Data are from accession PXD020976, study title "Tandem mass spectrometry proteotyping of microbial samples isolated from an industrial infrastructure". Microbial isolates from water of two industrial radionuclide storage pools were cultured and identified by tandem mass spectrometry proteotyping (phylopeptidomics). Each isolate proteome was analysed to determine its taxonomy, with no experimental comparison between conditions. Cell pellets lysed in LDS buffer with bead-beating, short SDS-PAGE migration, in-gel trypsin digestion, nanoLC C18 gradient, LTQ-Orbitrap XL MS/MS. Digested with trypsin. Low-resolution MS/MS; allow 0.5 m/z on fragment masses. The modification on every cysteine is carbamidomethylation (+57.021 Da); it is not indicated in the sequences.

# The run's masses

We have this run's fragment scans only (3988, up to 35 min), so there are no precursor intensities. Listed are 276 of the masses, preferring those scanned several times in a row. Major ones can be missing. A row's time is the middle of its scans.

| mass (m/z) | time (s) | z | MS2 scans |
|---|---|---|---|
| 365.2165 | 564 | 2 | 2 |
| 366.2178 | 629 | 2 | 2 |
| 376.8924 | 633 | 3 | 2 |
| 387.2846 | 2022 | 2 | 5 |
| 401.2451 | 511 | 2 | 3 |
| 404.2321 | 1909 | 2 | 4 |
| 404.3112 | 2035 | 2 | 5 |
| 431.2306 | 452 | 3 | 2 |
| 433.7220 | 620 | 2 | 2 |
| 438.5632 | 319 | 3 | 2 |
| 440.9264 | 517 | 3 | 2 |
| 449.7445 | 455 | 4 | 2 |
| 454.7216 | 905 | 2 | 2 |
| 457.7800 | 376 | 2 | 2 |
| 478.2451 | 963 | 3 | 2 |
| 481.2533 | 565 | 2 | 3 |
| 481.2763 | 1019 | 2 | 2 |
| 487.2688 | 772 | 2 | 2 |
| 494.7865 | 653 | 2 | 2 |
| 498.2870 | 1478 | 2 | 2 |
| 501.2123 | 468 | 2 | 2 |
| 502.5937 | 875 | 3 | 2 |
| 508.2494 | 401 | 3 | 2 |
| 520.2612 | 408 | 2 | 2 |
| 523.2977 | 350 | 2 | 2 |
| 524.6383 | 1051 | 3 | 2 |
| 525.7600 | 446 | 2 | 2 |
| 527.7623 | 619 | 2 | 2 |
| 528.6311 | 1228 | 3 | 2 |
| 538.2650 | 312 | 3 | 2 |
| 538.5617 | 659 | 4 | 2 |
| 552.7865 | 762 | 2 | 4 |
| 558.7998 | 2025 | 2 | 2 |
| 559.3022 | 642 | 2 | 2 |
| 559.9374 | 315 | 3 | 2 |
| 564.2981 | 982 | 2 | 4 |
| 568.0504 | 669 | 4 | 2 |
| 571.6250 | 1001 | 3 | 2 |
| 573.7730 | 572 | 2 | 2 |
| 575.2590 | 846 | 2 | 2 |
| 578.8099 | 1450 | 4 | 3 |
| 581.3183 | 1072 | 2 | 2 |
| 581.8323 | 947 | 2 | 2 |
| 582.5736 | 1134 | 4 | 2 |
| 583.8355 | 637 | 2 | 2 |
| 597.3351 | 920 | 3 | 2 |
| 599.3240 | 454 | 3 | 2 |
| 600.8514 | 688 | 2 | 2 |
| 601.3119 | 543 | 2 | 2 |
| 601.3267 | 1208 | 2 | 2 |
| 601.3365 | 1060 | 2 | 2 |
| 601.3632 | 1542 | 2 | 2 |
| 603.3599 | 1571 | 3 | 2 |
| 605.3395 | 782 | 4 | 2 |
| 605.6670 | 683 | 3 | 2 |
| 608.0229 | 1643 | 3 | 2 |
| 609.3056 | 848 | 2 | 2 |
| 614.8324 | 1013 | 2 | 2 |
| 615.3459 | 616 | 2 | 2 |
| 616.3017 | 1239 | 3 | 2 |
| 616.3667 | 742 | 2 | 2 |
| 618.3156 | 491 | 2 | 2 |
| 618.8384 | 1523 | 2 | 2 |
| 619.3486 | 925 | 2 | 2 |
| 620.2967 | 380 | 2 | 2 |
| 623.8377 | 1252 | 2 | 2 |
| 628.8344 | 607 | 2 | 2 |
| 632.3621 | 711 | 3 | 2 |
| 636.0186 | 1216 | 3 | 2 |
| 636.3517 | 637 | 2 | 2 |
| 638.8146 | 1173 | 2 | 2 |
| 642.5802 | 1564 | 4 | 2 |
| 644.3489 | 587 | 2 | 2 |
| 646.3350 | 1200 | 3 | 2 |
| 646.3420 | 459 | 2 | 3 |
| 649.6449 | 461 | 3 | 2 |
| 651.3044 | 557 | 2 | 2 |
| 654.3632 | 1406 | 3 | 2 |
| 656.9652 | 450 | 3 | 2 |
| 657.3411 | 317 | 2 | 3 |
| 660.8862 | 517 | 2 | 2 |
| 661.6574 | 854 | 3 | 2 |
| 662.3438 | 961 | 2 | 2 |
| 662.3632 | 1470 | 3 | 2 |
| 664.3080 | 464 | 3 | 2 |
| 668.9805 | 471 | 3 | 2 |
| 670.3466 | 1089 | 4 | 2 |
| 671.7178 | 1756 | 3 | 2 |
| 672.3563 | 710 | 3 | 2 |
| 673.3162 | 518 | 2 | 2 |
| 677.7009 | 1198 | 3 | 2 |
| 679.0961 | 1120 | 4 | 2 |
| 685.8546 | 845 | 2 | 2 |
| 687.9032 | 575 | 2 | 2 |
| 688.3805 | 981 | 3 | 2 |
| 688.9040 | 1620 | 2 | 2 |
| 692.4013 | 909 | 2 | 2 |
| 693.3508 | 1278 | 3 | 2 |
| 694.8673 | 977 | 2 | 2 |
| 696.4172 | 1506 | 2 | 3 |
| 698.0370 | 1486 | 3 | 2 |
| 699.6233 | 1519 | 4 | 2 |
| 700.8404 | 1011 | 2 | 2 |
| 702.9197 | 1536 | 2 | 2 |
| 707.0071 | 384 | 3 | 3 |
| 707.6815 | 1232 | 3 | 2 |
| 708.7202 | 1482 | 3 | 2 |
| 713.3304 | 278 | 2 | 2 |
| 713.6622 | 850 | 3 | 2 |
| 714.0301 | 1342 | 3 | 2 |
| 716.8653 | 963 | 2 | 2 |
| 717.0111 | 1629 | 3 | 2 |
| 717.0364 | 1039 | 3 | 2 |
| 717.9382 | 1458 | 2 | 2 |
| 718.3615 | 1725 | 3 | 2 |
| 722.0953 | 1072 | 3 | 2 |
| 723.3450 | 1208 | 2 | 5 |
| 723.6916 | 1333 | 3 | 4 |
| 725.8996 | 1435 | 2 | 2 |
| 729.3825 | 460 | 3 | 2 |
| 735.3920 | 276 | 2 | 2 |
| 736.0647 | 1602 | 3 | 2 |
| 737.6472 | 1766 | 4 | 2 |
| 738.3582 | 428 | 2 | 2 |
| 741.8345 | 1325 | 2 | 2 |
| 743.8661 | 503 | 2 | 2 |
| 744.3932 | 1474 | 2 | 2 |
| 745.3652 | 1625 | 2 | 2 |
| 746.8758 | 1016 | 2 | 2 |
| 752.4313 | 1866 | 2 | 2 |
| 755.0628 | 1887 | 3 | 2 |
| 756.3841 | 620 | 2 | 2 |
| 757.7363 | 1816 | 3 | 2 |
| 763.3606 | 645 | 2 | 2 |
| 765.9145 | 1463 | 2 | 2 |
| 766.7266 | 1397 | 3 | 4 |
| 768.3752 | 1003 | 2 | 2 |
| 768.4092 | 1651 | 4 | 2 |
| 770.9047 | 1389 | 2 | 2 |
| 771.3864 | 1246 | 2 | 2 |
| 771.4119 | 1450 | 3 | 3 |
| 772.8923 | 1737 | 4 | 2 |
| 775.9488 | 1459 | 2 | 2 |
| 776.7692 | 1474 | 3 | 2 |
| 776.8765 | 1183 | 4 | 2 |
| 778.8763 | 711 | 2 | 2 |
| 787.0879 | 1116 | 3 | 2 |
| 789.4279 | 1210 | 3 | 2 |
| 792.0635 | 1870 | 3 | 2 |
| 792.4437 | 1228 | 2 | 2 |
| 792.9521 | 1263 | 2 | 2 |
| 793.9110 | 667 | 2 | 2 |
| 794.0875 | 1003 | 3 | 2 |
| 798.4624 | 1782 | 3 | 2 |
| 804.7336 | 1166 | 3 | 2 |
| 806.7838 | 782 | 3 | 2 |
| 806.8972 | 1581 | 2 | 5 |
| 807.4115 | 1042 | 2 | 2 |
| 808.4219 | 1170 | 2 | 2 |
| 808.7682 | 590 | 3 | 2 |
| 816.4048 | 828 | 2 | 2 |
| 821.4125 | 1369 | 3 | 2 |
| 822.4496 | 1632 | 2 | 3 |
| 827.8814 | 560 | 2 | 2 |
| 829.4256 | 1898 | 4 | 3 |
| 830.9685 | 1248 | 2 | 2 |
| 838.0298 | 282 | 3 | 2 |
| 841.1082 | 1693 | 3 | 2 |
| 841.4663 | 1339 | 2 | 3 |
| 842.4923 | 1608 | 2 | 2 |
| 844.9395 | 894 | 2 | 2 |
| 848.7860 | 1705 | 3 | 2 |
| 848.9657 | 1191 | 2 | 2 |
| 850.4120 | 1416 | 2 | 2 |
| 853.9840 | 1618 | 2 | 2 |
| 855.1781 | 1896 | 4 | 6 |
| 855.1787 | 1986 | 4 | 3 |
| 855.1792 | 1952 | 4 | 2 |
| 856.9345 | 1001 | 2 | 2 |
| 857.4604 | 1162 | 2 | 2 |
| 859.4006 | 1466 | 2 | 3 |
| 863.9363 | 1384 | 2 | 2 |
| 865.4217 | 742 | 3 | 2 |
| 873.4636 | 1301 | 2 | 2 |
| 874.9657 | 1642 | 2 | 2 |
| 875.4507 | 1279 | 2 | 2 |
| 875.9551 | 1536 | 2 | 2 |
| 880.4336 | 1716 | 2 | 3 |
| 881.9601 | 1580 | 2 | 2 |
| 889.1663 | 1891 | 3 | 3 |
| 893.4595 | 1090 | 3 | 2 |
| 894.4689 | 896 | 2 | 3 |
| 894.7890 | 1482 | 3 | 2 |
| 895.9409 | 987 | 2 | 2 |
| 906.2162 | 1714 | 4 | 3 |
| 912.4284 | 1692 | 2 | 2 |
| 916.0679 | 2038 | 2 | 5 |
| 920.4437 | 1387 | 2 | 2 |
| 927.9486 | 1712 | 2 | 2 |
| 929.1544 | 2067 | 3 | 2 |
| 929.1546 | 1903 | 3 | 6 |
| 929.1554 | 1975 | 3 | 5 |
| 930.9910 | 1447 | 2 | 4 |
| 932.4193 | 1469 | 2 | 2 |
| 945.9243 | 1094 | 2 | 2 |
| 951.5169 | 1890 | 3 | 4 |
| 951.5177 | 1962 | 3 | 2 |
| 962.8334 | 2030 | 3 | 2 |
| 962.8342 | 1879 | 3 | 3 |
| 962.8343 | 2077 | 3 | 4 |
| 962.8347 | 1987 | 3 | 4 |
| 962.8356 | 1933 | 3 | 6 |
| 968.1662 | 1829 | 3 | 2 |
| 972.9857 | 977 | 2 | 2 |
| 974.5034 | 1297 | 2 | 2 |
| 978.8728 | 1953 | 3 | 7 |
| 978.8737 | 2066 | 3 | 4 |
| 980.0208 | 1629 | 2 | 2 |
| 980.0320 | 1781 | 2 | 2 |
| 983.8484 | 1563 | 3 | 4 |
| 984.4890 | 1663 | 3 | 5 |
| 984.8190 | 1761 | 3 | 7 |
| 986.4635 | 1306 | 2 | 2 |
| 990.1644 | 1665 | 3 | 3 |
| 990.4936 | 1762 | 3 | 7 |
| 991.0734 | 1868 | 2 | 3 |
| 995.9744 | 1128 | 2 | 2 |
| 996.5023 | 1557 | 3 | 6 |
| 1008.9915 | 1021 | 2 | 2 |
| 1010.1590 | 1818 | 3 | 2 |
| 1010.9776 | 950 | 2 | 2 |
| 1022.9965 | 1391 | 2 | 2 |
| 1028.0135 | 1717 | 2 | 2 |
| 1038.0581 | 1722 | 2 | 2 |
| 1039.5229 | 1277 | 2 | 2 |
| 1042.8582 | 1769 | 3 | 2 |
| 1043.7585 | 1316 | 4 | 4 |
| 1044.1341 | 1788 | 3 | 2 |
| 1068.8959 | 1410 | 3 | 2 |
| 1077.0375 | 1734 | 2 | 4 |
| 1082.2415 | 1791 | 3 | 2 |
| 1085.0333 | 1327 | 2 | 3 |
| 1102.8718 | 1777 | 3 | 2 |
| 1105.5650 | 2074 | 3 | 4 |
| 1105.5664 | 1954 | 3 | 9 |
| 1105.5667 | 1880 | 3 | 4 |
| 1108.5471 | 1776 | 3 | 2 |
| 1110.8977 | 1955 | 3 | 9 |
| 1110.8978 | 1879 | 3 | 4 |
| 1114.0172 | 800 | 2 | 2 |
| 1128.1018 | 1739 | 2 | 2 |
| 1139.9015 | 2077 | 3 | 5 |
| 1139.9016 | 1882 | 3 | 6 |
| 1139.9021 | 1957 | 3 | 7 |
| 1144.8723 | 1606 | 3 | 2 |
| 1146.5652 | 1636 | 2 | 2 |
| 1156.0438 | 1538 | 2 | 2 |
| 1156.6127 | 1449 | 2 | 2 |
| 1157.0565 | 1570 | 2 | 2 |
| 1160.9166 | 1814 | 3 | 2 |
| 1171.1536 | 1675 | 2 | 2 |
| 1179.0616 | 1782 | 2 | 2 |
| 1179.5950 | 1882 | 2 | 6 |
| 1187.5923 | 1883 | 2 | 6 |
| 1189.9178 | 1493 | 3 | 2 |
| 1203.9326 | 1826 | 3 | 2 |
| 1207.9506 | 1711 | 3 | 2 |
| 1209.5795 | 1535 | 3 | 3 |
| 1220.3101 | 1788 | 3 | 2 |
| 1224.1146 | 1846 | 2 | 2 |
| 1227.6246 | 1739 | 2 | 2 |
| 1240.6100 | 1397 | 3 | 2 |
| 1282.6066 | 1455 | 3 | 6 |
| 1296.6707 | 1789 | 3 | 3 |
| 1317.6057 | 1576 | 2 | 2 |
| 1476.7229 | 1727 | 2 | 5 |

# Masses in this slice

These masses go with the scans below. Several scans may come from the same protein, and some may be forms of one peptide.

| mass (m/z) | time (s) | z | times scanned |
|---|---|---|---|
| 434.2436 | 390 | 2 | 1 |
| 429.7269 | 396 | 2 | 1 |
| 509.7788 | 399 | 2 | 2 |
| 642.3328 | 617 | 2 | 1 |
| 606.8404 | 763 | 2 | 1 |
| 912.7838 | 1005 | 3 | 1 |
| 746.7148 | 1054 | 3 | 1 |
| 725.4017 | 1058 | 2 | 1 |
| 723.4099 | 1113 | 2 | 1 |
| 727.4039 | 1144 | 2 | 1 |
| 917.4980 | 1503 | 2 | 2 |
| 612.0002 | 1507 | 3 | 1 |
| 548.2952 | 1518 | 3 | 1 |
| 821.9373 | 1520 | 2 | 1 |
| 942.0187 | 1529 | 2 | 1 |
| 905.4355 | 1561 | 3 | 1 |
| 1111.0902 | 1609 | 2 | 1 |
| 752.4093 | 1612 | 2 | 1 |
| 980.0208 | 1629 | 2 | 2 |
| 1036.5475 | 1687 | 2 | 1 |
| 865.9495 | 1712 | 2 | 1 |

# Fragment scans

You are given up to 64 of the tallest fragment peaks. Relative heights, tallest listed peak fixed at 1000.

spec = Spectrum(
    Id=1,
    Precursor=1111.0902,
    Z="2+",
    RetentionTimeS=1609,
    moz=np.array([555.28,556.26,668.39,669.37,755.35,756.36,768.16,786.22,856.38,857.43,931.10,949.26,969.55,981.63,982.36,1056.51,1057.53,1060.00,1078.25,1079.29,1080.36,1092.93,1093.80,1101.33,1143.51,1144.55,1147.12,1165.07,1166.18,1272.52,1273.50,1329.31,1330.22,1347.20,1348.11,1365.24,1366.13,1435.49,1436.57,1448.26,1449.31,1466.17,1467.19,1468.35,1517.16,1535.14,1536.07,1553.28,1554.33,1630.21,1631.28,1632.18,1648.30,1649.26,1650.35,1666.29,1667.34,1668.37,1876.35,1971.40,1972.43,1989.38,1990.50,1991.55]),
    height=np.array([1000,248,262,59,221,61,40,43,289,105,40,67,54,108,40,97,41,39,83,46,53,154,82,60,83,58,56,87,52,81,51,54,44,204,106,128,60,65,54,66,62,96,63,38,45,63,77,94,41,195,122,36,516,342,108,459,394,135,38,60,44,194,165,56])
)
Ions assigned: 555.28 y(5), 668.39 y(6), 755.35 y(7), 856.38 y(8), 969.55 y(9), 1056.51 y(10), 1143.51 y(11), 1272.52 y(12), 1435.49 y(13), 981.63 y(19)^2, 786.22 b(9), 949.26 b(10), 1078.25 b(11), 768.16 b(9)-H2O, 556.26 y(5) isotope, 669.37 y(6) isotope, 756.36 y(7) isotope, 857.43 y(8) isotope, 1057.53 y(10) isotope, 1079.29 b(11) isotope, 1144.55 y(11) isotope, 1273.50 y(12) isotope, 1436.57 y(13) isotope
Rank 1: SATPASSALYESSITSLPLLGR
Est. probability: 99%
From: Phosphoribosylaminoimidazole-succinocarboxamide synthase (purC, B2UGG2, Ralstonia pickettii)

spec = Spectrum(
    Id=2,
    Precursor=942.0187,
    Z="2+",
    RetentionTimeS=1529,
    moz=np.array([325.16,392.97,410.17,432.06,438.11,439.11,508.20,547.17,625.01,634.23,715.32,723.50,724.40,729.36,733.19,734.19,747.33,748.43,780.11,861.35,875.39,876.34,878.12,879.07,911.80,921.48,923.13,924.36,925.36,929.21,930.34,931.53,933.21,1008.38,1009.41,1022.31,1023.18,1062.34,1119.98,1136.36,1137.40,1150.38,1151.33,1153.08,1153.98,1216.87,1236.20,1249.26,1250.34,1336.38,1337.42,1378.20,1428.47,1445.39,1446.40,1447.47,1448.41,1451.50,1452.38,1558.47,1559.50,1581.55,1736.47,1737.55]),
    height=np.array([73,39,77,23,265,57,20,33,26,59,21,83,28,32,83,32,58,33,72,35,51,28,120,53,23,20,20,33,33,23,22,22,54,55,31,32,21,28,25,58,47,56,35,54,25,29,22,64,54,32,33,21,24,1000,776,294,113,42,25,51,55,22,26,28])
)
Ions assigned: 432.06 y(4), 547.17 y(5), 733.19 y(7), 861.35 y(8), 1008.38 y(9), 1136.36 y(10), 1445.39 y(13), 723.50 y(13)^2, 878.12 y(16)^2, 325.16 b(4), 438.11 b(5), 634.23 b(7), 747.33 b(8), 875.39 b(9), 1022.31 b(10), 1150.38 b(11), 1451.50 b(14), 729.36 b(8)-H2O, 410.17 a(5), 439.11 b(5) isotope, 734.19 y(7) isotope, 748.43 b(8) isotope, 876.34 b(9) isotope, 1009.41 y(9) isotope, 1023.18 b(10) isotope, 1137.40 y(10) isotope, 1151.33 b(11) isotope, 1446.40 y(13) isotope, 1452.38 b(14) isotope
Rank 1: AGPVIPVLQFQSVDEGVK
Est. probability: 99%
From: KHG/KDPG aldolase (eda, A0ABM9IIG7, Ralstonia pickettii)

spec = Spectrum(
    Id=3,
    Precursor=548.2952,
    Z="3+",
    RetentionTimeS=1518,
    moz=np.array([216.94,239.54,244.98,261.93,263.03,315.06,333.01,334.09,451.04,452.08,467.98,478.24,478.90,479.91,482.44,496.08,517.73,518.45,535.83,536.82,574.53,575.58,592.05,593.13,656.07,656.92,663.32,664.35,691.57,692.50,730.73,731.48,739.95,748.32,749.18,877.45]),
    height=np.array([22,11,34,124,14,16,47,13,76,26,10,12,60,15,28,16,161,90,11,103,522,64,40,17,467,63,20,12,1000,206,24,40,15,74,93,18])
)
Ions assigned: 482.44 y(8)^2, 517.73 y(9)^2, 574.53 y(10)^2, 656.07 y(11)^2, 691.57 y(12)^2, 748.32 y(13)^2, 261.93 b(2), 333.01 b(3), 244.98 b(2)-NH3, 592.05 b(5)-NH3, 749.18 b(7)-H2O
Rank 1: FNAYLASVLADFRR
Est. probability: 99%
From: Acetyltransferase component of pyruvate dehydrogenase complex (aceF, A0ABM9IN10, Ralstonia pickettii)

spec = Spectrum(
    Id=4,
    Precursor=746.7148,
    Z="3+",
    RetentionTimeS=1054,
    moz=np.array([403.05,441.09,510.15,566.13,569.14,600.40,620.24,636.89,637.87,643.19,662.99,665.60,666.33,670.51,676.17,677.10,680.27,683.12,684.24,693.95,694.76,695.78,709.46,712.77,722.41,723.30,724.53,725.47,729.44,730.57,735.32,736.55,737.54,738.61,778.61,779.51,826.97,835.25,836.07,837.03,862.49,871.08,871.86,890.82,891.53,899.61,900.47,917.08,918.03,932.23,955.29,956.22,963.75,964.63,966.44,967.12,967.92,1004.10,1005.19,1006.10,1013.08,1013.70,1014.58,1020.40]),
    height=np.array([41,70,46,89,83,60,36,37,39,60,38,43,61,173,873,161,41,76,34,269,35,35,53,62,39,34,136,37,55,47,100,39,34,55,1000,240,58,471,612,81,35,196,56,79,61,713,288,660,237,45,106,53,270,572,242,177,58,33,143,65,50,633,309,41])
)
Ions assigned: 778.61 y(14)^2, 835.25 y(15)^2, 871.08 y(16)^2, 899.61 y(17)^2, 1013.70 y(19)^2, 676.17 y(19)^3, 722.41 b(8)-H2O, 569.14 b(12)^2 or b(6), 966.44 b(19)-NH3^2 or b(19)-H2O^2
Rank 1: IVVEGANGPTTPEADDILRDR
Est. probability: 90%
From: Glutamate dehydrogenase (GJQ57_07465, A0A7X2HL31, Ralstonia pickettii)

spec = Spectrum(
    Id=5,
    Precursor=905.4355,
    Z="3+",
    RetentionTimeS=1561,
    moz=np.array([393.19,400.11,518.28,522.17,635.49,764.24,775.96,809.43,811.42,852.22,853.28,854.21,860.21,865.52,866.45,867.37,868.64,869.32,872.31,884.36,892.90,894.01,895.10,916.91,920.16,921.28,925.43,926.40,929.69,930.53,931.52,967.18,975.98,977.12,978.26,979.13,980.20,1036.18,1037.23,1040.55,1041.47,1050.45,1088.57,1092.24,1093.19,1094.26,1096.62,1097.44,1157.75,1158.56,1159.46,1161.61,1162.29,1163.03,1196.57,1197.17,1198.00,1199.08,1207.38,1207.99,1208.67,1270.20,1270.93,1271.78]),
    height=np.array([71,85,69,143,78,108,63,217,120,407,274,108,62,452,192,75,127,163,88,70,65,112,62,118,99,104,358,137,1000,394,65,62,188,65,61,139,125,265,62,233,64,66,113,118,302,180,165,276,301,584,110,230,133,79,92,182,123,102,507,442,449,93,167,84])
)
Ions assigned: 393.19 y(3), 522.17 y(4), 635.49 y(5), 764.24 y(6), 865.52 y(7), 1036.18 y(18)^2, 1157.75 y(20)^2, 1207.38 y(21)^2, 400.11 b(3), 775.96 b(13)^2, 811.42 b(14)^2, 925.43 b(16)^2, 975.98 b(17)^2, 1040.55 b(18)^2, 1097.44 b(19)^2, 1161.61 b(20)^2, 1197.17 b(21)^2, 1270.93 b(22)^2, 1050.45 a(9), 869.32 y(15)^2 or b(15)^2, 866.45 y(7) isotope
Rank 1: NWVMIPHVTNNDEADITELEAFR
Est. probability: 99%
From: Acetyltransferase component of pyruvate dehydrogenase complex (aceF, A0ABM9IN10, Ralstonia pickettii)

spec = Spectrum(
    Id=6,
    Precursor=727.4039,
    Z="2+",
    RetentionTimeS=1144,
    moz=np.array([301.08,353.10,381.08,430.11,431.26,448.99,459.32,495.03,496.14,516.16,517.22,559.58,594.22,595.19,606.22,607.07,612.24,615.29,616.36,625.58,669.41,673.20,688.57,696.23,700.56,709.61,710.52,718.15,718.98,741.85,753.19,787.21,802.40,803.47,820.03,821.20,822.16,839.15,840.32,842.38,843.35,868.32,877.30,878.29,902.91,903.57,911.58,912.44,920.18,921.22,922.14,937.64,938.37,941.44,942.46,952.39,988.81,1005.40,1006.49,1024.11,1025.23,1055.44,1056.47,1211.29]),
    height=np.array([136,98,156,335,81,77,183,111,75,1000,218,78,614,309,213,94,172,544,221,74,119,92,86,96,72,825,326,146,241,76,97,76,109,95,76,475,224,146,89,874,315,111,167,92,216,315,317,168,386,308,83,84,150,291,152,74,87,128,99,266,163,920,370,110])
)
Ions assigned: 301.08 y(3), 459.32 y(5), 516.16 y(6), 615.29 y(7), 842.38 y(9), 941.44 y(10), 1055.44 y(11), 606.22 y(13)^2, 612.24 b(6), 938.37 b(9), 381.08 b(4)-H2O, 594.22 b(6)-H2O, 517.22 y(6) isotope, 595.19 b(6)-H2O isotope, 616.36 y(7) isotope, 843.35 y(9) isotope, 942.46 y(10) isotope, 1056.47 y(11) isotope
Rank 1: ELGVNVNLVGGTGPK
Est. probability: 99%
From: Acetyltransferase component of pyruvate dehydrogenase complex (aceF, A0ABM9IN10, Ralstonia pickettii)

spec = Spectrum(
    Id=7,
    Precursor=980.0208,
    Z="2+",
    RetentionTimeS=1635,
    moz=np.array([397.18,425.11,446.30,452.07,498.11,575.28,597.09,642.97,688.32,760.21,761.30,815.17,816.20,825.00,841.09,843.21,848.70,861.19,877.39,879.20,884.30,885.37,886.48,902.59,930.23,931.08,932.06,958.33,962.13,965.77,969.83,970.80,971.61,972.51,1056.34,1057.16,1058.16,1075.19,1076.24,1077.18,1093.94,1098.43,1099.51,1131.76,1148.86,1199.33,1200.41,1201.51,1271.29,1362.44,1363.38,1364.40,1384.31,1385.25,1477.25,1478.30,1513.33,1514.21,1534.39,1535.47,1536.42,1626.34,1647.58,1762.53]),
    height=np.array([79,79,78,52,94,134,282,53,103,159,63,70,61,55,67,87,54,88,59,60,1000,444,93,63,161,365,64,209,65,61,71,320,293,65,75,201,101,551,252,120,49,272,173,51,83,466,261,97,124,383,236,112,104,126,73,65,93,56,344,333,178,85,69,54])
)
Ions assigned: 575.28 y(5), 688.32 y(6), 884.30 y(8), 1098.43 y(10), 1199.33 y(11), 1362.44 y(12), 1534.39 y(14), 1647.58 y(15), 1762.53 y(16), 930.23 y(17)^2, 425.11 b(4), 597.09 b(6), 760.21 b(7), 861.19 b(8), 1075.19 b(10), 1271.29 b(12), 1384.31 b(13), 1513.33 b(14), 1626.34 b(15), 815.17 y(15)-H2O^2, 843.21 b(8)-H2O, 958.33 b(9)-H2O, 1057.16 b(10)-H2O, 397.18 a(4), 970.80 parent-H2O^2, 761.30 b(7) isotope, 885.37 y(8) isotope, 1058.16 b(10)-H2O isotope, 1076.24 b(10) isotope, 1099.51 y(10) isotope, 1200.41 y(11) isotope, 1363.38 y(12) isotope, 1514.21 b(14) isotope, 1535.47 y(14) isotope
Rank 1: VPDIGDYTDVPVIEISVK
Est. probability: 99%
From: Acetyltransferase component of pyruvate dehydrogenase complex (aceF, A0ABM9IN10, Ralstonia pickettii)

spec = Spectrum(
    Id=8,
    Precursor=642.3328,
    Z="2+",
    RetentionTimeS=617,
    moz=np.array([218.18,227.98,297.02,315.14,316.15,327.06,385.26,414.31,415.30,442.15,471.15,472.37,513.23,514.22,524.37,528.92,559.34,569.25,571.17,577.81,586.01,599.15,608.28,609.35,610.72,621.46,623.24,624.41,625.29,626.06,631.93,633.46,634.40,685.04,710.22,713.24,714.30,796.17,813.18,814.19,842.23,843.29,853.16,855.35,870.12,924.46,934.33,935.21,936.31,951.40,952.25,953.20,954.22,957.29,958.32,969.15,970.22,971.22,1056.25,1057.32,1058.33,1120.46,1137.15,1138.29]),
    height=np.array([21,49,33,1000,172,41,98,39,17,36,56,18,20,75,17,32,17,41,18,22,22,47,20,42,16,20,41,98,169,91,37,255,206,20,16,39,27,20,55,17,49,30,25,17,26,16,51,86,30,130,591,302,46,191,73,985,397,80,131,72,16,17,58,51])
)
Ions assigned: 218.18 y(2), 315.14 y(3), 471.15 y(5), 599.15 y(6), 713.24 y(7), 957.29 y(9), 1056.25 y(10), 227.98 b(2), 327.06 b(3), 442.15 b(4), 813.18 b(7), 870.12 b(8), 969.15 b(9), 297.02 y(3)-H2O, 853.16 b(8)-NH3, 951.40 b(9)-H2O, 952.25 b(9)-NH3, 633.46 parent-H2O^2, 814.19 b(7) isotope, 953.20 b(9)-NH3 isotope, 958.32 y(9) isotope, 970.22 b(9) isotope, 1057.32 y(10) isotope
Rank 1: INVDENQGVPAK
Est. probability: 99%
From: Thioredoxin (Rpic_1032, B2U9S2, Ralstonia pickettii)

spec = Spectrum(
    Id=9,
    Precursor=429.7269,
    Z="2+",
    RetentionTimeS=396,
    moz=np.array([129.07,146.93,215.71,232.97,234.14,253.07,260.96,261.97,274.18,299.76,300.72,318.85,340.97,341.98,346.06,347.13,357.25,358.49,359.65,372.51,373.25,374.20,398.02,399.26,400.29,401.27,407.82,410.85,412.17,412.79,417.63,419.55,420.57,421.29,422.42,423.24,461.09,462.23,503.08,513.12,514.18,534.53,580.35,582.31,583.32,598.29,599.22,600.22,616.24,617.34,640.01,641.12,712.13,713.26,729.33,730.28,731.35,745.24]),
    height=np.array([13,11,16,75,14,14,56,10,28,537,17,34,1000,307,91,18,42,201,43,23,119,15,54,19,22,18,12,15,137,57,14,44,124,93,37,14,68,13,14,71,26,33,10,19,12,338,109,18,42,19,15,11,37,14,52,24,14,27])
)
Ions assigned: 346.06 y(4), 461.09 y(5), 598.29 y(6), 299.76 y(6)^2, 745.24 y(7), 373.25 y(7)^2, 260.96 b(2), 398.02 b(3), 513.12 b(4), 712.13 b(7), 232.97 a(2), 420.57 parent-H2O^2, 462.23 y(5) isotope, 514.18 b(4) isotope, 599.22 y(6) isotope, 713.26 b(7) isotope
Rank 1: LFHDAGAK
Est. probability: 99%
From: Glutamate dehydrogenase (GJQ57_07465, A0A7X2HL31, Ralstonia pickettii)

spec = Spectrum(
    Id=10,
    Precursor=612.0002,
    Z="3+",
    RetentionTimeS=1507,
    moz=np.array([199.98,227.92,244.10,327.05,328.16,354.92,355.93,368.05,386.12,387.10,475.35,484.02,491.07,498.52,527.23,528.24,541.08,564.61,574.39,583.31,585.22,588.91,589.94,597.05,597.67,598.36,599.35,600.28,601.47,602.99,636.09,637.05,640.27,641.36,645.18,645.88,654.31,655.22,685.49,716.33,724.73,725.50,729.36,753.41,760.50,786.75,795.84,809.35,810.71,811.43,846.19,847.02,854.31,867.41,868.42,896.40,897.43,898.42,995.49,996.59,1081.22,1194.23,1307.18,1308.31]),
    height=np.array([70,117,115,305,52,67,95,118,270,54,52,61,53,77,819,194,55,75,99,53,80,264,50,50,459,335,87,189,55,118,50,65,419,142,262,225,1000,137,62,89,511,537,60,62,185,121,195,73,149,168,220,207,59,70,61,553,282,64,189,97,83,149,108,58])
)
Ions assigned: 244.10 y(2), 527.23 y(4), 640.27 y(5), 753.41 y(6), 867.41 y(7), 724.73 y(14)^2, 760.50 y(15)^2, 811.43 y(16)^2, 846.19 y(17)^2, 386.12 b(5), 854.31 b(11), 597.67 b(14)^2, 654.31 b(15)^2, 795.84 b(17)^2, 368.05 b(5)-H2O, 475.35 b(12)-H2O^2, 588.91 b(14)-H2O^2, 645.18 b(15)-H2O^2, 786.75 b(17)-H2O^2, 716.33 y(14)-NH3^2 or y(14)-H2O^2, 387.10 b(5) isotope, 528.24 y(4) isotope, 641.36 y(5) isotope
Rank 1: AAATAPAGGGELNLLPWPK
Est. probability: 99%
From: Acetyltransferase component of pyruvate dehydrogenase complex (aceF, A0ABM9IN10, Ralstonia pickettii)

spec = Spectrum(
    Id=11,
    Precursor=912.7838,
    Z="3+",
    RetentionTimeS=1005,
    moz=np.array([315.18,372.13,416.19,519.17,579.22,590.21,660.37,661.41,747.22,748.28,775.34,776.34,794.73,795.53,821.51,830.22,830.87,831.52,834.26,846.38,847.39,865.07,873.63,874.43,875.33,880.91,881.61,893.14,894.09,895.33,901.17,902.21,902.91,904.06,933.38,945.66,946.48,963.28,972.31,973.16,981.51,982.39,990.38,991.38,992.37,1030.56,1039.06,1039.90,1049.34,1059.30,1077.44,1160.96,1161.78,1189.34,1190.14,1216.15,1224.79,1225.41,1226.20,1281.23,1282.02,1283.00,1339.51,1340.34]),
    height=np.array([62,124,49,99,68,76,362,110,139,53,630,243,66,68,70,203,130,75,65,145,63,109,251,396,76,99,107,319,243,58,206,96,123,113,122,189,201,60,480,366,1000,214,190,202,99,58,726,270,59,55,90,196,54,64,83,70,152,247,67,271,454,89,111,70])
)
Ions assigned: 416.19 y(4), 660.37 y(6), 775.34 y(7), 846.38 y(8), 933.38 y(9), 990.38 y(10), 1077.44 y(11), 1049.34 b(12), 794.73 b(19)^2, 830.22 b(20)^2, 902.91 b(22)^2, 981.51 b(24)^2, 1039.06 b(25)^2, 1160.96 b(27)^2, 1225.41 b(29)^2, 1282.02 b(30)^2, 821.51 b(20)-H2O^2, 865.07 b(21)-H2O^2, 1216.15 b(29)-H2O^2, 972.31 b(24)-H2O^2 or y(10)-H2O, 661.41 y(6) isotope, 776.34 y(7) isotope, 847.39 y(8) isotope
Rank 1: AAPAAEHGTTAAPAAATGAASGSADPFGALR
Est. probability: 90%
From: Lipoprotein (R38712_03795, A0ABN9I796, Ralstonia pickettii)

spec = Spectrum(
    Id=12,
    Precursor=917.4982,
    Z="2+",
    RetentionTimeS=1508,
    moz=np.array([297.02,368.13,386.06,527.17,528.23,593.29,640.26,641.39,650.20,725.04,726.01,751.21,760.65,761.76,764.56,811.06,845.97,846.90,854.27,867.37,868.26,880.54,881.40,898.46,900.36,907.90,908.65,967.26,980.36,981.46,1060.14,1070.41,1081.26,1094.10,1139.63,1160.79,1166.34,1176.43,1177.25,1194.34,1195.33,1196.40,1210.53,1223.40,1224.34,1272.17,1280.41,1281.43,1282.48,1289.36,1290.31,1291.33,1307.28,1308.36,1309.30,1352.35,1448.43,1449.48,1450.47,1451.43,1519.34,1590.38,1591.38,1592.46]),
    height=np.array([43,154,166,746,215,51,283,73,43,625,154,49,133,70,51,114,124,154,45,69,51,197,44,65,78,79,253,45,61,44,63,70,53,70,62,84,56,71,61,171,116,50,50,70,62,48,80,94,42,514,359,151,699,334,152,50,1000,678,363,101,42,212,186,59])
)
Same neutral mass as scan 10, at another charge and at about the same time. The peaks in common include scan 10's b(5), b(11), y(4), y(5), y(7), y(15)^2 and y(16)^2.
Ions assigned: 527.17 y(4), 640.26 y(5), 867.37 y(7), 980.36 y(8), 1223.40 y(11), 1280.41 y(12), 1448.43 y(14), 760.65 y(15)^2, 811.06 y(16)^2, 386.06 b(5), 725.04 b(10), 854.27 b(11), 967.26 b(12), 1081.26 b(13), 1194.34 b(14), 1307.28 b(15), 1590.38 b(17), 297.02 b(4)-H2O, 650.20 b(9)-H2O, 1176.43 b(14)-H2O, 1289.36 b(15)-H2O, 528.23 y(4) isotope, 641.39 y(5) isotope, 726.01 b(10) isotope, 981.46 y(8) isotope, 1195.33 b(14) isotope, 1224.34 y(11) isotope, 1290.31 b(15)-H2O isotope, 1308.36 b(15) isotope, 1449.48 y(14) isotope, 1591.38 b(17) isotope
Rank 1: AAATAPAGGGELNLLPWPK
Est. probability: 99%
From: Acetyltransferase component of pyruvate dehydrogenase complex (aceF, A0ABM9IN10, Ralstonia pickettii)

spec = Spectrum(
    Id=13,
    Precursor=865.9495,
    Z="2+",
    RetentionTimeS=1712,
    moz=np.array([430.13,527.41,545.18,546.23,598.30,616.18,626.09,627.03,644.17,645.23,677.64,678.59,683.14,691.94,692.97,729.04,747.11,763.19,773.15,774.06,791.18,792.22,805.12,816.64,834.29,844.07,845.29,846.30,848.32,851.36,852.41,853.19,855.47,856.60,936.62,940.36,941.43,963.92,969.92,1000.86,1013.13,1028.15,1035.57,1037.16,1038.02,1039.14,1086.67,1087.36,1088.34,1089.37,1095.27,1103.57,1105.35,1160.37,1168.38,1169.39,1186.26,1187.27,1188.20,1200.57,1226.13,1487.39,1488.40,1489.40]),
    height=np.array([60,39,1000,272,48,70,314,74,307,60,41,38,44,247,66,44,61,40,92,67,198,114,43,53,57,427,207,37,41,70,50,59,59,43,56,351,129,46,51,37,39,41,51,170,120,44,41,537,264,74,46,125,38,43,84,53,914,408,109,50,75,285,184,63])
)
Ions assigned: 545.18 y(5), 940.36 y(9), 1200.57 y(11), 791.18 b(7), 1186.26 b(11), 626.09 b(6)-H2O, 773.15 b(7)-H2O, 1168.38 b(11)-H2O, 616.18 a(6), 763.19 a(7), 834.29 a(8), 644.17 y(6) or b(6), 1087.36 y(10) or b(10), 546.23 y(5) isotope, 627.03 b(6)-H2O isotope, 792.22 b(7) isotope, 941.43 y(9) isotope, 1187.27 b(11) isotope
Rank 1: AGWDTIFAPQVPGFPK
Est. probability: 90%
From: Acetylornithine aminotransferase (argD, A0A9Q2H5N8, Ralstonia pickettii)

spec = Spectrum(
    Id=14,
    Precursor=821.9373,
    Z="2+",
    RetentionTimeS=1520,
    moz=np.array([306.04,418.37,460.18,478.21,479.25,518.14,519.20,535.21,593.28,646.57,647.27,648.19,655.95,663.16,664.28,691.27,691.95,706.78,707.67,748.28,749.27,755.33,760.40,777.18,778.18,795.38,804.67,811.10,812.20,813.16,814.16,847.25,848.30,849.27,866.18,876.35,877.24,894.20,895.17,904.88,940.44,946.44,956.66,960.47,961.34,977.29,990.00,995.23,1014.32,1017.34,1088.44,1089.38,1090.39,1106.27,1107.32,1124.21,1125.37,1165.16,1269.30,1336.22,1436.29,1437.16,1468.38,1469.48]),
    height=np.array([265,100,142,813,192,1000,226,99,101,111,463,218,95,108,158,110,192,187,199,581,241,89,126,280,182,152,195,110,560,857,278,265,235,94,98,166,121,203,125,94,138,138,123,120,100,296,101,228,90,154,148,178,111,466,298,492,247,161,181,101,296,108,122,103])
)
Same neutral mass as scan 3, at another charge and at about the same time. Shared peaks include scan 3's y(9)^2, y(11)^2 and y(13)^2.
Ions assigned: 478.21 y(3), 593.28 y(4), 664.28 y(5), 876.35 y(7), 518.14 y(9)^2, 655.95 y(11)^2, 748.28 y(13)^2, 460.18 y(3)-H2O, 760.40 y(6)-NH3, 946.44 y(8)-NH3, 647.27 y(5)-NH3 or y(11)-H2O^2, 813.16 parent-H2O^2
Rank 1: FNAYLASVLADFRR
Est. probability: 99%
From: Acetyltransferase component of pyruvate dehydrogenase complex (aceF, A0ABM9IN10, Ralstonia pickettii)

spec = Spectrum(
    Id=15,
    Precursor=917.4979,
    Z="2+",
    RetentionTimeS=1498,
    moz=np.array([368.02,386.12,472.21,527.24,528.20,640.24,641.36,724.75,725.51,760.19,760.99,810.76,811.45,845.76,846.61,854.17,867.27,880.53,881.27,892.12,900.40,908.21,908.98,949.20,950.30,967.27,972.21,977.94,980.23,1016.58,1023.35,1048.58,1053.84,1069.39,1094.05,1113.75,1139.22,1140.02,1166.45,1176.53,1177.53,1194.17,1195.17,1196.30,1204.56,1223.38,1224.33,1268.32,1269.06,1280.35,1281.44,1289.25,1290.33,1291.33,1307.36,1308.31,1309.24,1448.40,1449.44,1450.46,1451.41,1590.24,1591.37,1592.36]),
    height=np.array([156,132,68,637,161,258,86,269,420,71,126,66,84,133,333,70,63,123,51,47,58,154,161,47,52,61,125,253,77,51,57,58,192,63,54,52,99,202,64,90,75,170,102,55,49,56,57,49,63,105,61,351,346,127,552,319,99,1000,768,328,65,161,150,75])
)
Same precursor as scan 12 and at about the same time. Shared peaks include scan 12's b(15), y(4), y(5), y(7), y(11), y(12), y(14) and y(16)^2.
Ions assigned: 527.24 y(4), 640.24 y(5), 867.27 y(7), 1223.38 y(11), 1280.35 y(12), 1448.40 y(14), 724.75 y(14)^2, 810.76 y(16)^2, 846.61 y(17)^2, 386.12 b(5), 854.17 b(11), 967.27 b(12), 1307.36 b(15), 368.02 b(5)-H2O, 949.20 b(12)-H2O, 1176.53 b(14)-H2O, 908.21 parent-H2O^2, 528.20 y(4) isotope, 641.36 y(5) isotope, 1281.44 y(12) isotope, 1308.31 b(15) isotope, 1449.44 y(14) isotope
Rank 1: AAATAPAGGGELNLLPWPK
Est. probability: 99%
From: Acetyltransferase component of pyruvate dehydrogenase complex (aceF, A0ABM9IN10, Ralstonia pickettii)

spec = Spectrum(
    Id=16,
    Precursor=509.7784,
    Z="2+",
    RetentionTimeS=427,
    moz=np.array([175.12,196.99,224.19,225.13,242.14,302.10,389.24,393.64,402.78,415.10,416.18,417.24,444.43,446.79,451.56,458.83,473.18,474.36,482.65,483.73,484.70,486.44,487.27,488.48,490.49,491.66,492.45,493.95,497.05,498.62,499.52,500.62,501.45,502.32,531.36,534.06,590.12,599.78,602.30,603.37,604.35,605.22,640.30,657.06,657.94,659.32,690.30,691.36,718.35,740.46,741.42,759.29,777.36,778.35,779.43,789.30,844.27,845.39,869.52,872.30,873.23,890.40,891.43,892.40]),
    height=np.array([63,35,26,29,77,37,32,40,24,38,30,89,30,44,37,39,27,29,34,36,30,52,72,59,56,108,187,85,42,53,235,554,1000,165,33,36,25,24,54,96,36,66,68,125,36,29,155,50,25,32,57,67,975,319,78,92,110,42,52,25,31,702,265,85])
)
Ions assigned: 175.12 y(1), 417.24 y(3), 603.37 y(5), 690.30 y(6), 777.36 y(7), 890.40 y(8), 242.14 b(2), 473.18 b(5), 602.30 b(6), 844.27 b(8), 759.29 y(7)-H2O, 224.19 b(2)-H2O, 225.13 b(2)-NH3, 500.62 parent-H2O^2, 604.35 y(5) isotope, 691.36 y(6) isotope, 778.35 y(7) isotope, 845.39 b(8) isotope, 891.43 y(8) isotope
Rank 1: KLSSGELER
Est. probability: 99%
From: Glutamate dehydrogenase (GJQ57_07465, A0A7X2HL31, Ralstonia pickettii)

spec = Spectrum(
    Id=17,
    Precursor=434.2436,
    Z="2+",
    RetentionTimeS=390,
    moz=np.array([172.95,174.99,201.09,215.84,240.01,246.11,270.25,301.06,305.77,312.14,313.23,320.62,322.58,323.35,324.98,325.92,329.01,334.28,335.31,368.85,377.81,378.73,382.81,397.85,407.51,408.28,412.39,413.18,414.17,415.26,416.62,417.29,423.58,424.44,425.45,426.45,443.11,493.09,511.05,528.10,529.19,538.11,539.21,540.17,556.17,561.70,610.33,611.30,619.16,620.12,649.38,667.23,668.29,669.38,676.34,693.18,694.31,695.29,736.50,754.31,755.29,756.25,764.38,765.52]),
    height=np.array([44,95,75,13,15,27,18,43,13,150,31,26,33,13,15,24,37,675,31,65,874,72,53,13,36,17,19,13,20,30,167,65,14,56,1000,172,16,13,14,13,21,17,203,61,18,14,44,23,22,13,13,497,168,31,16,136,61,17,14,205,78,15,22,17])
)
Ions assigned: 174.99 y(1), 312.14 y(2), 539.21 y(4), 610.33 y(5), 667.23 y(6), 334.28 y(6)^2, 754.31 y(7), 377.81 y(7)^2, 201.09 b(2), 329.01 b(4), 693.18 b(7), 172.95 a(2), 301.06 a(4), 425.45 parent-H2O^2, 540.17 y(4) isotope, 611.30 y(5) isotope, 668.29 y(6) isotope, 694.31 b(7) isotope, 755.29 y(7) isotope
Rank 1: ISGANLHR
Est. probability: 99%
From: Acetyltransferase component of pyruvate dehydrogenase complex (aceF, A0ABM9IN10, Ralstonia pickettii)

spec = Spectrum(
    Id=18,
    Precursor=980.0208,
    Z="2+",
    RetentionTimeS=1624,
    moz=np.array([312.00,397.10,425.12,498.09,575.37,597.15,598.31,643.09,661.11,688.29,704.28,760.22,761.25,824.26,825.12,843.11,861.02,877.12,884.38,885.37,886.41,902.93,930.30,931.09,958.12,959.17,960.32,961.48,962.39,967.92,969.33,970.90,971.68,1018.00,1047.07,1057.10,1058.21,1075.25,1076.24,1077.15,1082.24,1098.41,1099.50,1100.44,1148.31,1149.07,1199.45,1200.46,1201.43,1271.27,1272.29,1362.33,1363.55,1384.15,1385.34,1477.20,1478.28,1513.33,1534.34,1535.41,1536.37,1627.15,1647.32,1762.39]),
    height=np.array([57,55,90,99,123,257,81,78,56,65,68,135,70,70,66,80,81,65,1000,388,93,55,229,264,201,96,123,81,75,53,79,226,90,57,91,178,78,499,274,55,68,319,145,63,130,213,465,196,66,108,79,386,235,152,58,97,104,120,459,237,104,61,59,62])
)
The same precursor as scan 7 and at about the same time. Recurring here: scan 7's y(5), y(6), y(8), y(10), y(11), y(12), y(14) and y(17)^2.
Ions assigned: 575.37 y(5), 688.29 y(6), 884.38 y(8), 1098.41 y(10), 1199.45 y(11), 1362.33 y(12), 1534.34 y(14), 824.26 y(15)^2, 930.30 y(17)^2, 312.00 b(3), 425.12 b(4), 597.15 b(6), 760.22 b(7), 861.02 b(8), 1075.25 b(10), 1271.27 b(12), 1513.33 b(14), 843.11 b(8)-H2O, 958.12 b(9)-H2O, 1057.10 b(10)-H2O, 397.10 a(4), 970.90 parent-H2O^2, 598.31 b(6) isotope, 761.25 b(7) isotope, 885.37 y(8) isotope, 959.17 b(9)-H2O isotope, 1058.21 b(10)-H2O isotope, 1076.24 b(10) isotope, 1099.50 y(10) isotope, 1200.46 y(11) isotope, 1272.29 b(12) isotope, 1535.41 y(14) isotope
Rank 1: VPDIGDYTDVPVIEISVK
Est. probability: 99%
From: Acetyltransferase component of pyruvate dehydrogenase complex (aceF, A0ABM9IN10, Ralstonia pickettii)

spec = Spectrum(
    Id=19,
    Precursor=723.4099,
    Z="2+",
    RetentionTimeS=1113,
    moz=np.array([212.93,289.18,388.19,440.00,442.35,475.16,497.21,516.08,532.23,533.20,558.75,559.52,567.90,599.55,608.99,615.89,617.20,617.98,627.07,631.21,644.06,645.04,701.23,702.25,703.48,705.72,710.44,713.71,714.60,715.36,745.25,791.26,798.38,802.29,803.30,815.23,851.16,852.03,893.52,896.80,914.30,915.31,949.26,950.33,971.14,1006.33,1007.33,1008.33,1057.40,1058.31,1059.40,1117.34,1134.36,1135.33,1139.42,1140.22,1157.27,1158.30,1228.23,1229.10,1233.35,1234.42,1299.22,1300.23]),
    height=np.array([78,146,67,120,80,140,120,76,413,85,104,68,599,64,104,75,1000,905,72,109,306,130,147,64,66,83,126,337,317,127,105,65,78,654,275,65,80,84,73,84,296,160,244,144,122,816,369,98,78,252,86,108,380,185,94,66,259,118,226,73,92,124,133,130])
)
Ions assigned: 289.18 y(3), 388.19 y(4), 475.16 y(5), 532.23 y(6), 631.21 y(7), 745.25 y(8), 802.29 y(9), 949.26 y(10), 1006.33 y(11), 1134.36 y(12), 567.90 y(12)^2, 1233.35 y(13), 617.20 y(13)^2, 212.93 b(2), 440.00 b(4), 497.21 b(5), 644.06 b(6), 701.23 b(7), 815.23 b(8), 914.30 b(9), 971.14 b(10), 1058.31 b(11), 1157.27 b(12), 1228.23 b(13), 1117.34 y(12)-NH3, 558.75 y(12)-H2O^2, 627.07 b(6)-NH3, 798.38 b(8)-NH3, 1139.42 b(12)-H2O, 533.20 y(6) isotope, 645.04 b(6) isotope, 702.25 b(7) isotope, 803.30 y(9) isotope, 915.31 b(9) isotope, 950.33 y(10) isotope, 1007.33 y(11) isotope, 1059.40 b(11) isotope, 1135.33 y(12) isotope, 1158.30 b(12) isotope, 1229.10 b(13) isotope
Rank 1: IVVQGFGNVGSVAAK
Est. probability: 99%
From: Glutamate dehydrogenase (GJQ57_07465, A0A7X2HL31, Ralstonia pickettii)

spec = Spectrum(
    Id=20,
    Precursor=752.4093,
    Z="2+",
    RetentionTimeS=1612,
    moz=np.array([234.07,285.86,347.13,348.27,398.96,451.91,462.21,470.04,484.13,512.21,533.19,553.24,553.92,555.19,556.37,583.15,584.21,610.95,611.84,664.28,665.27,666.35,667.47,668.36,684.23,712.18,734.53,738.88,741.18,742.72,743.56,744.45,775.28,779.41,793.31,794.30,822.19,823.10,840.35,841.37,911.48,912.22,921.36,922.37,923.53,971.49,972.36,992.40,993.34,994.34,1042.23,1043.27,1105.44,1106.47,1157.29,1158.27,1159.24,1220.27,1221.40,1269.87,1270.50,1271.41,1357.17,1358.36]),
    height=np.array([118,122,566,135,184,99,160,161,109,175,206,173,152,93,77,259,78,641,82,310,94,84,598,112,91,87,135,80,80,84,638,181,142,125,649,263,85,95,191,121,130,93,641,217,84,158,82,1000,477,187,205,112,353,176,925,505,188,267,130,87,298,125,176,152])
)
Ions assigned: 234.07 y(2), 347.13 y(3), 462.21 y(4), 533.19 y(5), 664.28 y(6), 793.31 y(7), 921.36 y(8), 992.40 y(9), 1105.44 y(10), 553.24 y(10)^2, 1220.27 y(11), 610.95 y(11)^2, 667.47 y(12)^2, 398.96 b(4), 512.21 b(5), 583.15 b(6), 840.35 b(8), 971.49 b(9), 1042.23 b(10), 1157.29 b(11), 1270.50 b(12), 775.28 y(7)-H2O, 822.19 b(8)-H2O, 484.13 a(5), 555.19 a(6), 743.56 parent-H2O^2, 584.21 b(6) isotope, 665.27 y(6) isotope, 794.30 y(7) isotope, 841.37 b(8) isotope, 922.37 y(8) isotope, 972.36 b(9) isotope, 993.34 y(9) isotope, 1043.27 b(10) isotope, 1106.47 y(10) isotope, 1158.27 b(11) isotope, 1221.40 y(11) isotope, 1271.41 b(12) isotope
Rank 1: GLIDIAKEMADLSK
Est. probability: 99%
From: Acetyltransferase component of pyruvate dehydrogenase complex (aceF, A0ABM9IN10, Ralstonia pickettii)

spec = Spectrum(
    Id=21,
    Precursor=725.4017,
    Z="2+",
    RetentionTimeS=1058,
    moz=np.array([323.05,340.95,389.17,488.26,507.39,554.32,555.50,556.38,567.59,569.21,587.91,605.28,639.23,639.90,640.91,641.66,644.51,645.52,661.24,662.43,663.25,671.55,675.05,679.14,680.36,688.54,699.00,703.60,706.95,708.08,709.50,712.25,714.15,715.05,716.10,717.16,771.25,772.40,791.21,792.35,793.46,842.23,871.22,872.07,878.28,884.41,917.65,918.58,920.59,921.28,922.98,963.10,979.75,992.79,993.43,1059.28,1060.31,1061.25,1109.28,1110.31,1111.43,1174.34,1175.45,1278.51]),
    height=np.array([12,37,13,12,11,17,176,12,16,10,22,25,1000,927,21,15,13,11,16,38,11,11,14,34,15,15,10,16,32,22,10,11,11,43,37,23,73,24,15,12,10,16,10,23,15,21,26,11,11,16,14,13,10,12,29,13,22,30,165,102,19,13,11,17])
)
Ions assigned: 771.25 y(7), 884.41 y(8), 1109.28 y(10), 555.50 y(10)^2, 639.23 y(12)^2, 340.95 b(4), 679.14 b(7), 1061.25 b(11), 772.40 y(7) isotope, 1110.31 y(10) isotope
Rank 1: TAPAPQLPADVIEK
Est. probability: 99%
From: Phosphoribosylaminoimidazole-succinocarboxamide synthase (purC, B2UGG2, Ralstonia pickettii)

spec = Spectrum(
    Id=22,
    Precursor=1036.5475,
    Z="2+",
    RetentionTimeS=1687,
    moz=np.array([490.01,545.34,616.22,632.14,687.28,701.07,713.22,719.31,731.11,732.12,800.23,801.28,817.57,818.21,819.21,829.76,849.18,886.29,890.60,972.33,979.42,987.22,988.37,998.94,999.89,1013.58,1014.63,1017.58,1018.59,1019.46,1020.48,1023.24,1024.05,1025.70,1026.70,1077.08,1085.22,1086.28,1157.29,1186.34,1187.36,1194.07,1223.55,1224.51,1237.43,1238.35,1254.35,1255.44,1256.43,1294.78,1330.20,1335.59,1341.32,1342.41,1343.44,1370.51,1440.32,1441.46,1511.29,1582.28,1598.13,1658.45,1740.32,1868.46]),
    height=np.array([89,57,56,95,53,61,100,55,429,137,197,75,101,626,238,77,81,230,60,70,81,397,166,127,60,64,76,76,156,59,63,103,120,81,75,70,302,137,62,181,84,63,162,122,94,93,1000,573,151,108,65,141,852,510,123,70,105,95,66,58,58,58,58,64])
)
Ions assigned: 886.29 y(9), 987.22 y(10), 1157.29 y(12), 1254.35 y(13), 1341.32 y(14), 1440.32 y(15), 1658.45 y(17), 829.76 y(17)^2, 632.14 b(7), 731.11 b(8), 818.21 b(9), 972.33 b(11), 1085.22 b(12), 1186.34 b(13), 1237.43 y(13)-NH3, 713.22 b(8)-H2O, 800.23 b(9)-H2O, 732.12 b(8) isotope, 801.28 b(9)-H2O isotope, 819.21 b(9) isotope, 988.37 y(10) isotope, 1086.28 b(12) isotope, 1187.36 b(13) isotope, 1255.44 y(13) isotope, 1342.41 y(14) isotope, 1441.46 y(15) isotope
Rank 1: DAGAVFAVSPGITPMLAAAQGK
Est. probability: 99%
From: KHG/KDPG aldolase (eda, A0ABM9IIG7, Ralstonia pickettii)

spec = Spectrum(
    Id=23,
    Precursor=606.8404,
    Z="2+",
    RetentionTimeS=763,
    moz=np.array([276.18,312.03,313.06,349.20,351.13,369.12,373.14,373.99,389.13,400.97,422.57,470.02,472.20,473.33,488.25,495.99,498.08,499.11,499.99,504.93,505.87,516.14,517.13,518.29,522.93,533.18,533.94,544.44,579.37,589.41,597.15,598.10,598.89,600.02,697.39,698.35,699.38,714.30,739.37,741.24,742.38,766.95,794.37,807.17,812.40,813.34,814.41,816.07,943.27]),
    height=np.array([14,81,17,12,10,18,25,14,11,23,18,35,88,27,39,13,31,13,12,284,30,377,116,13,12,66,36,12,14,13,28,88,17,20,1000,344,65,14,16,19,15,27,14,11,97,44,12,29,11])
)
Ions assigned: 472.20 y(4), 697.39 y(6), 812.40 y(7), 504.93 y(9)^2, 533.18 y(10)^2, 516.14 b(5), 498.08 b(5)-H2O, 373.14 a(4), 488.25 a(5), 473.33 y(4) isotope, 499.11 b(5)-H2O isotope, 517.13 b(5) isotope, 698.35 y(6) isotope, 813.34 y(7) isotope
Rank 1: FGPVDPKPLSR
Est. probability: 99%
From: Acetyltransferase component of pyruvate dehydrogenase complex (aceF, A0ABM9IN10, Ralstonia pickettii)

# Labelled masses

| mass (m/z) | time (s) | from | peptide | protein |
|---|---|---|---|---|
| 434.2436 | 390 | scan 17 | ISGANLHR | aceF |
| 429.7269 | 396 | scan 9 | LFHDAGAK | Glutamate dehydrogenase (A0A7X2HL31) |
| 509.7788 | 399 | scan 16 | KLSSGELER | Glutamate dehydrogenase (A0A7X2HL31) |
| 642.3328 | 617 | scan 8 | INVDENQGVPAK | Thioredoxin (B2U9S2) |
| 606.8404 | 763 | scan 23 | FGPVDPKPLSR | aceF |
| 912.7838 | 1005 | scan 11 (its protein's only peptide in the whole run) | AAPAAEHGTTAAPAAATGAASGSADPFGALR | Lipoprotein (A0ABN9I796) (rests on one peptide) |
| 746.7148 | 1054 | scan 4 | IVVEGANGPTTPEADDILRDR | Glutamate dehydrogenase (A0A7X2HL31) |
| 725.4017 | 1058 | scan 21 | TAPAPQLPADVIEK | purC |
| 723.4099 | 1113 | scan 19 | IVVQGFGNVGSVAAK | Glutamate dehydrogenase (A0A7X2HL31) |
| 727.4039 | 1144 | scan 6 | ELGVNVNLVGGTGPK | aceF |
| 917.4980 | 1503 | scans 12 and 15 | AAATAPAGGGELNLLPWPK | aceF |
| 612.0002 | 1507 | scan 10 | AAATAPAGGGELNLLPWPK | aceF |
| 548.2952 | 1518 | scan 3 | FNAYLASVLADFRR | aceF |
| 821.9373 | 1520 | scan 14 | FNAYLASVLADFRR | aceF |
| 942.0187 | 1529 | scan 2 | AGPVIPVLQFQSVDEGVK | eda |
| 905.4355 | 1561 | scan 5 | NWVMIPHVTNNDEADITELEAFR | aceF |
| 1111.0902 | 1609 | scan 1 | SATPASSALYESSITSLPLLGR | purC |
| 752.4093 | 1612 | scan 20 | GLIDIAKEMADLSK | aceF |
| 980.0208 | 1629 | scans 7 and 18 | VPDIGDYTDVPVIEISVK | aceF |
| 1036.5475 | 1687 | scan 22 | DAGAVFAVSPGITPMLAAAQGK | eda |
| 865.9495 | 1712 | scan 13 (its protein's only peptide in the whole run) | AGWDTIFAPQVPGFPK | argD (rests on one peptide) |

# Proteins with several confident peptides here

- Scans 1 and 21: 2 peptides of Phosphoribosylaminoimidazole-succinocarboxamide synthase (purC, B2UGG2, Ralstonia pickettii). These scans cover residues 2-23 and 276-289 of its 307 residues.
- Scans 2 and 22: 2 peptides of KHG/KDPG aldolase (eda, A0ABM9IIG7, Ralstonia pickettii). These scans cover residues 9-26 and 81-102 of its 208 residues.
- Scans 3, 5, 6, 7, 10, 12, 14, 15, 17, 18, 20 and 23: 8 peptides of Acetyltransferase component of pyruvate dehydrogenase complex (aceF, A0ABM9IN10, Ralstonia pickettii). These scans cover residues 128-145, 268-282, 308-326, 332-342, 346-376, 449-462 and 545-558 of its 561 residues.
- Scans 4, 9, 16 and 19: 4 peptides of Glutamate dehydrogenase (GJQ57_07465, A0A7X2HL31, Ralstonia pickettii). These scans cover residues 133-141, 232-254 and 328-348 of its 433 residues.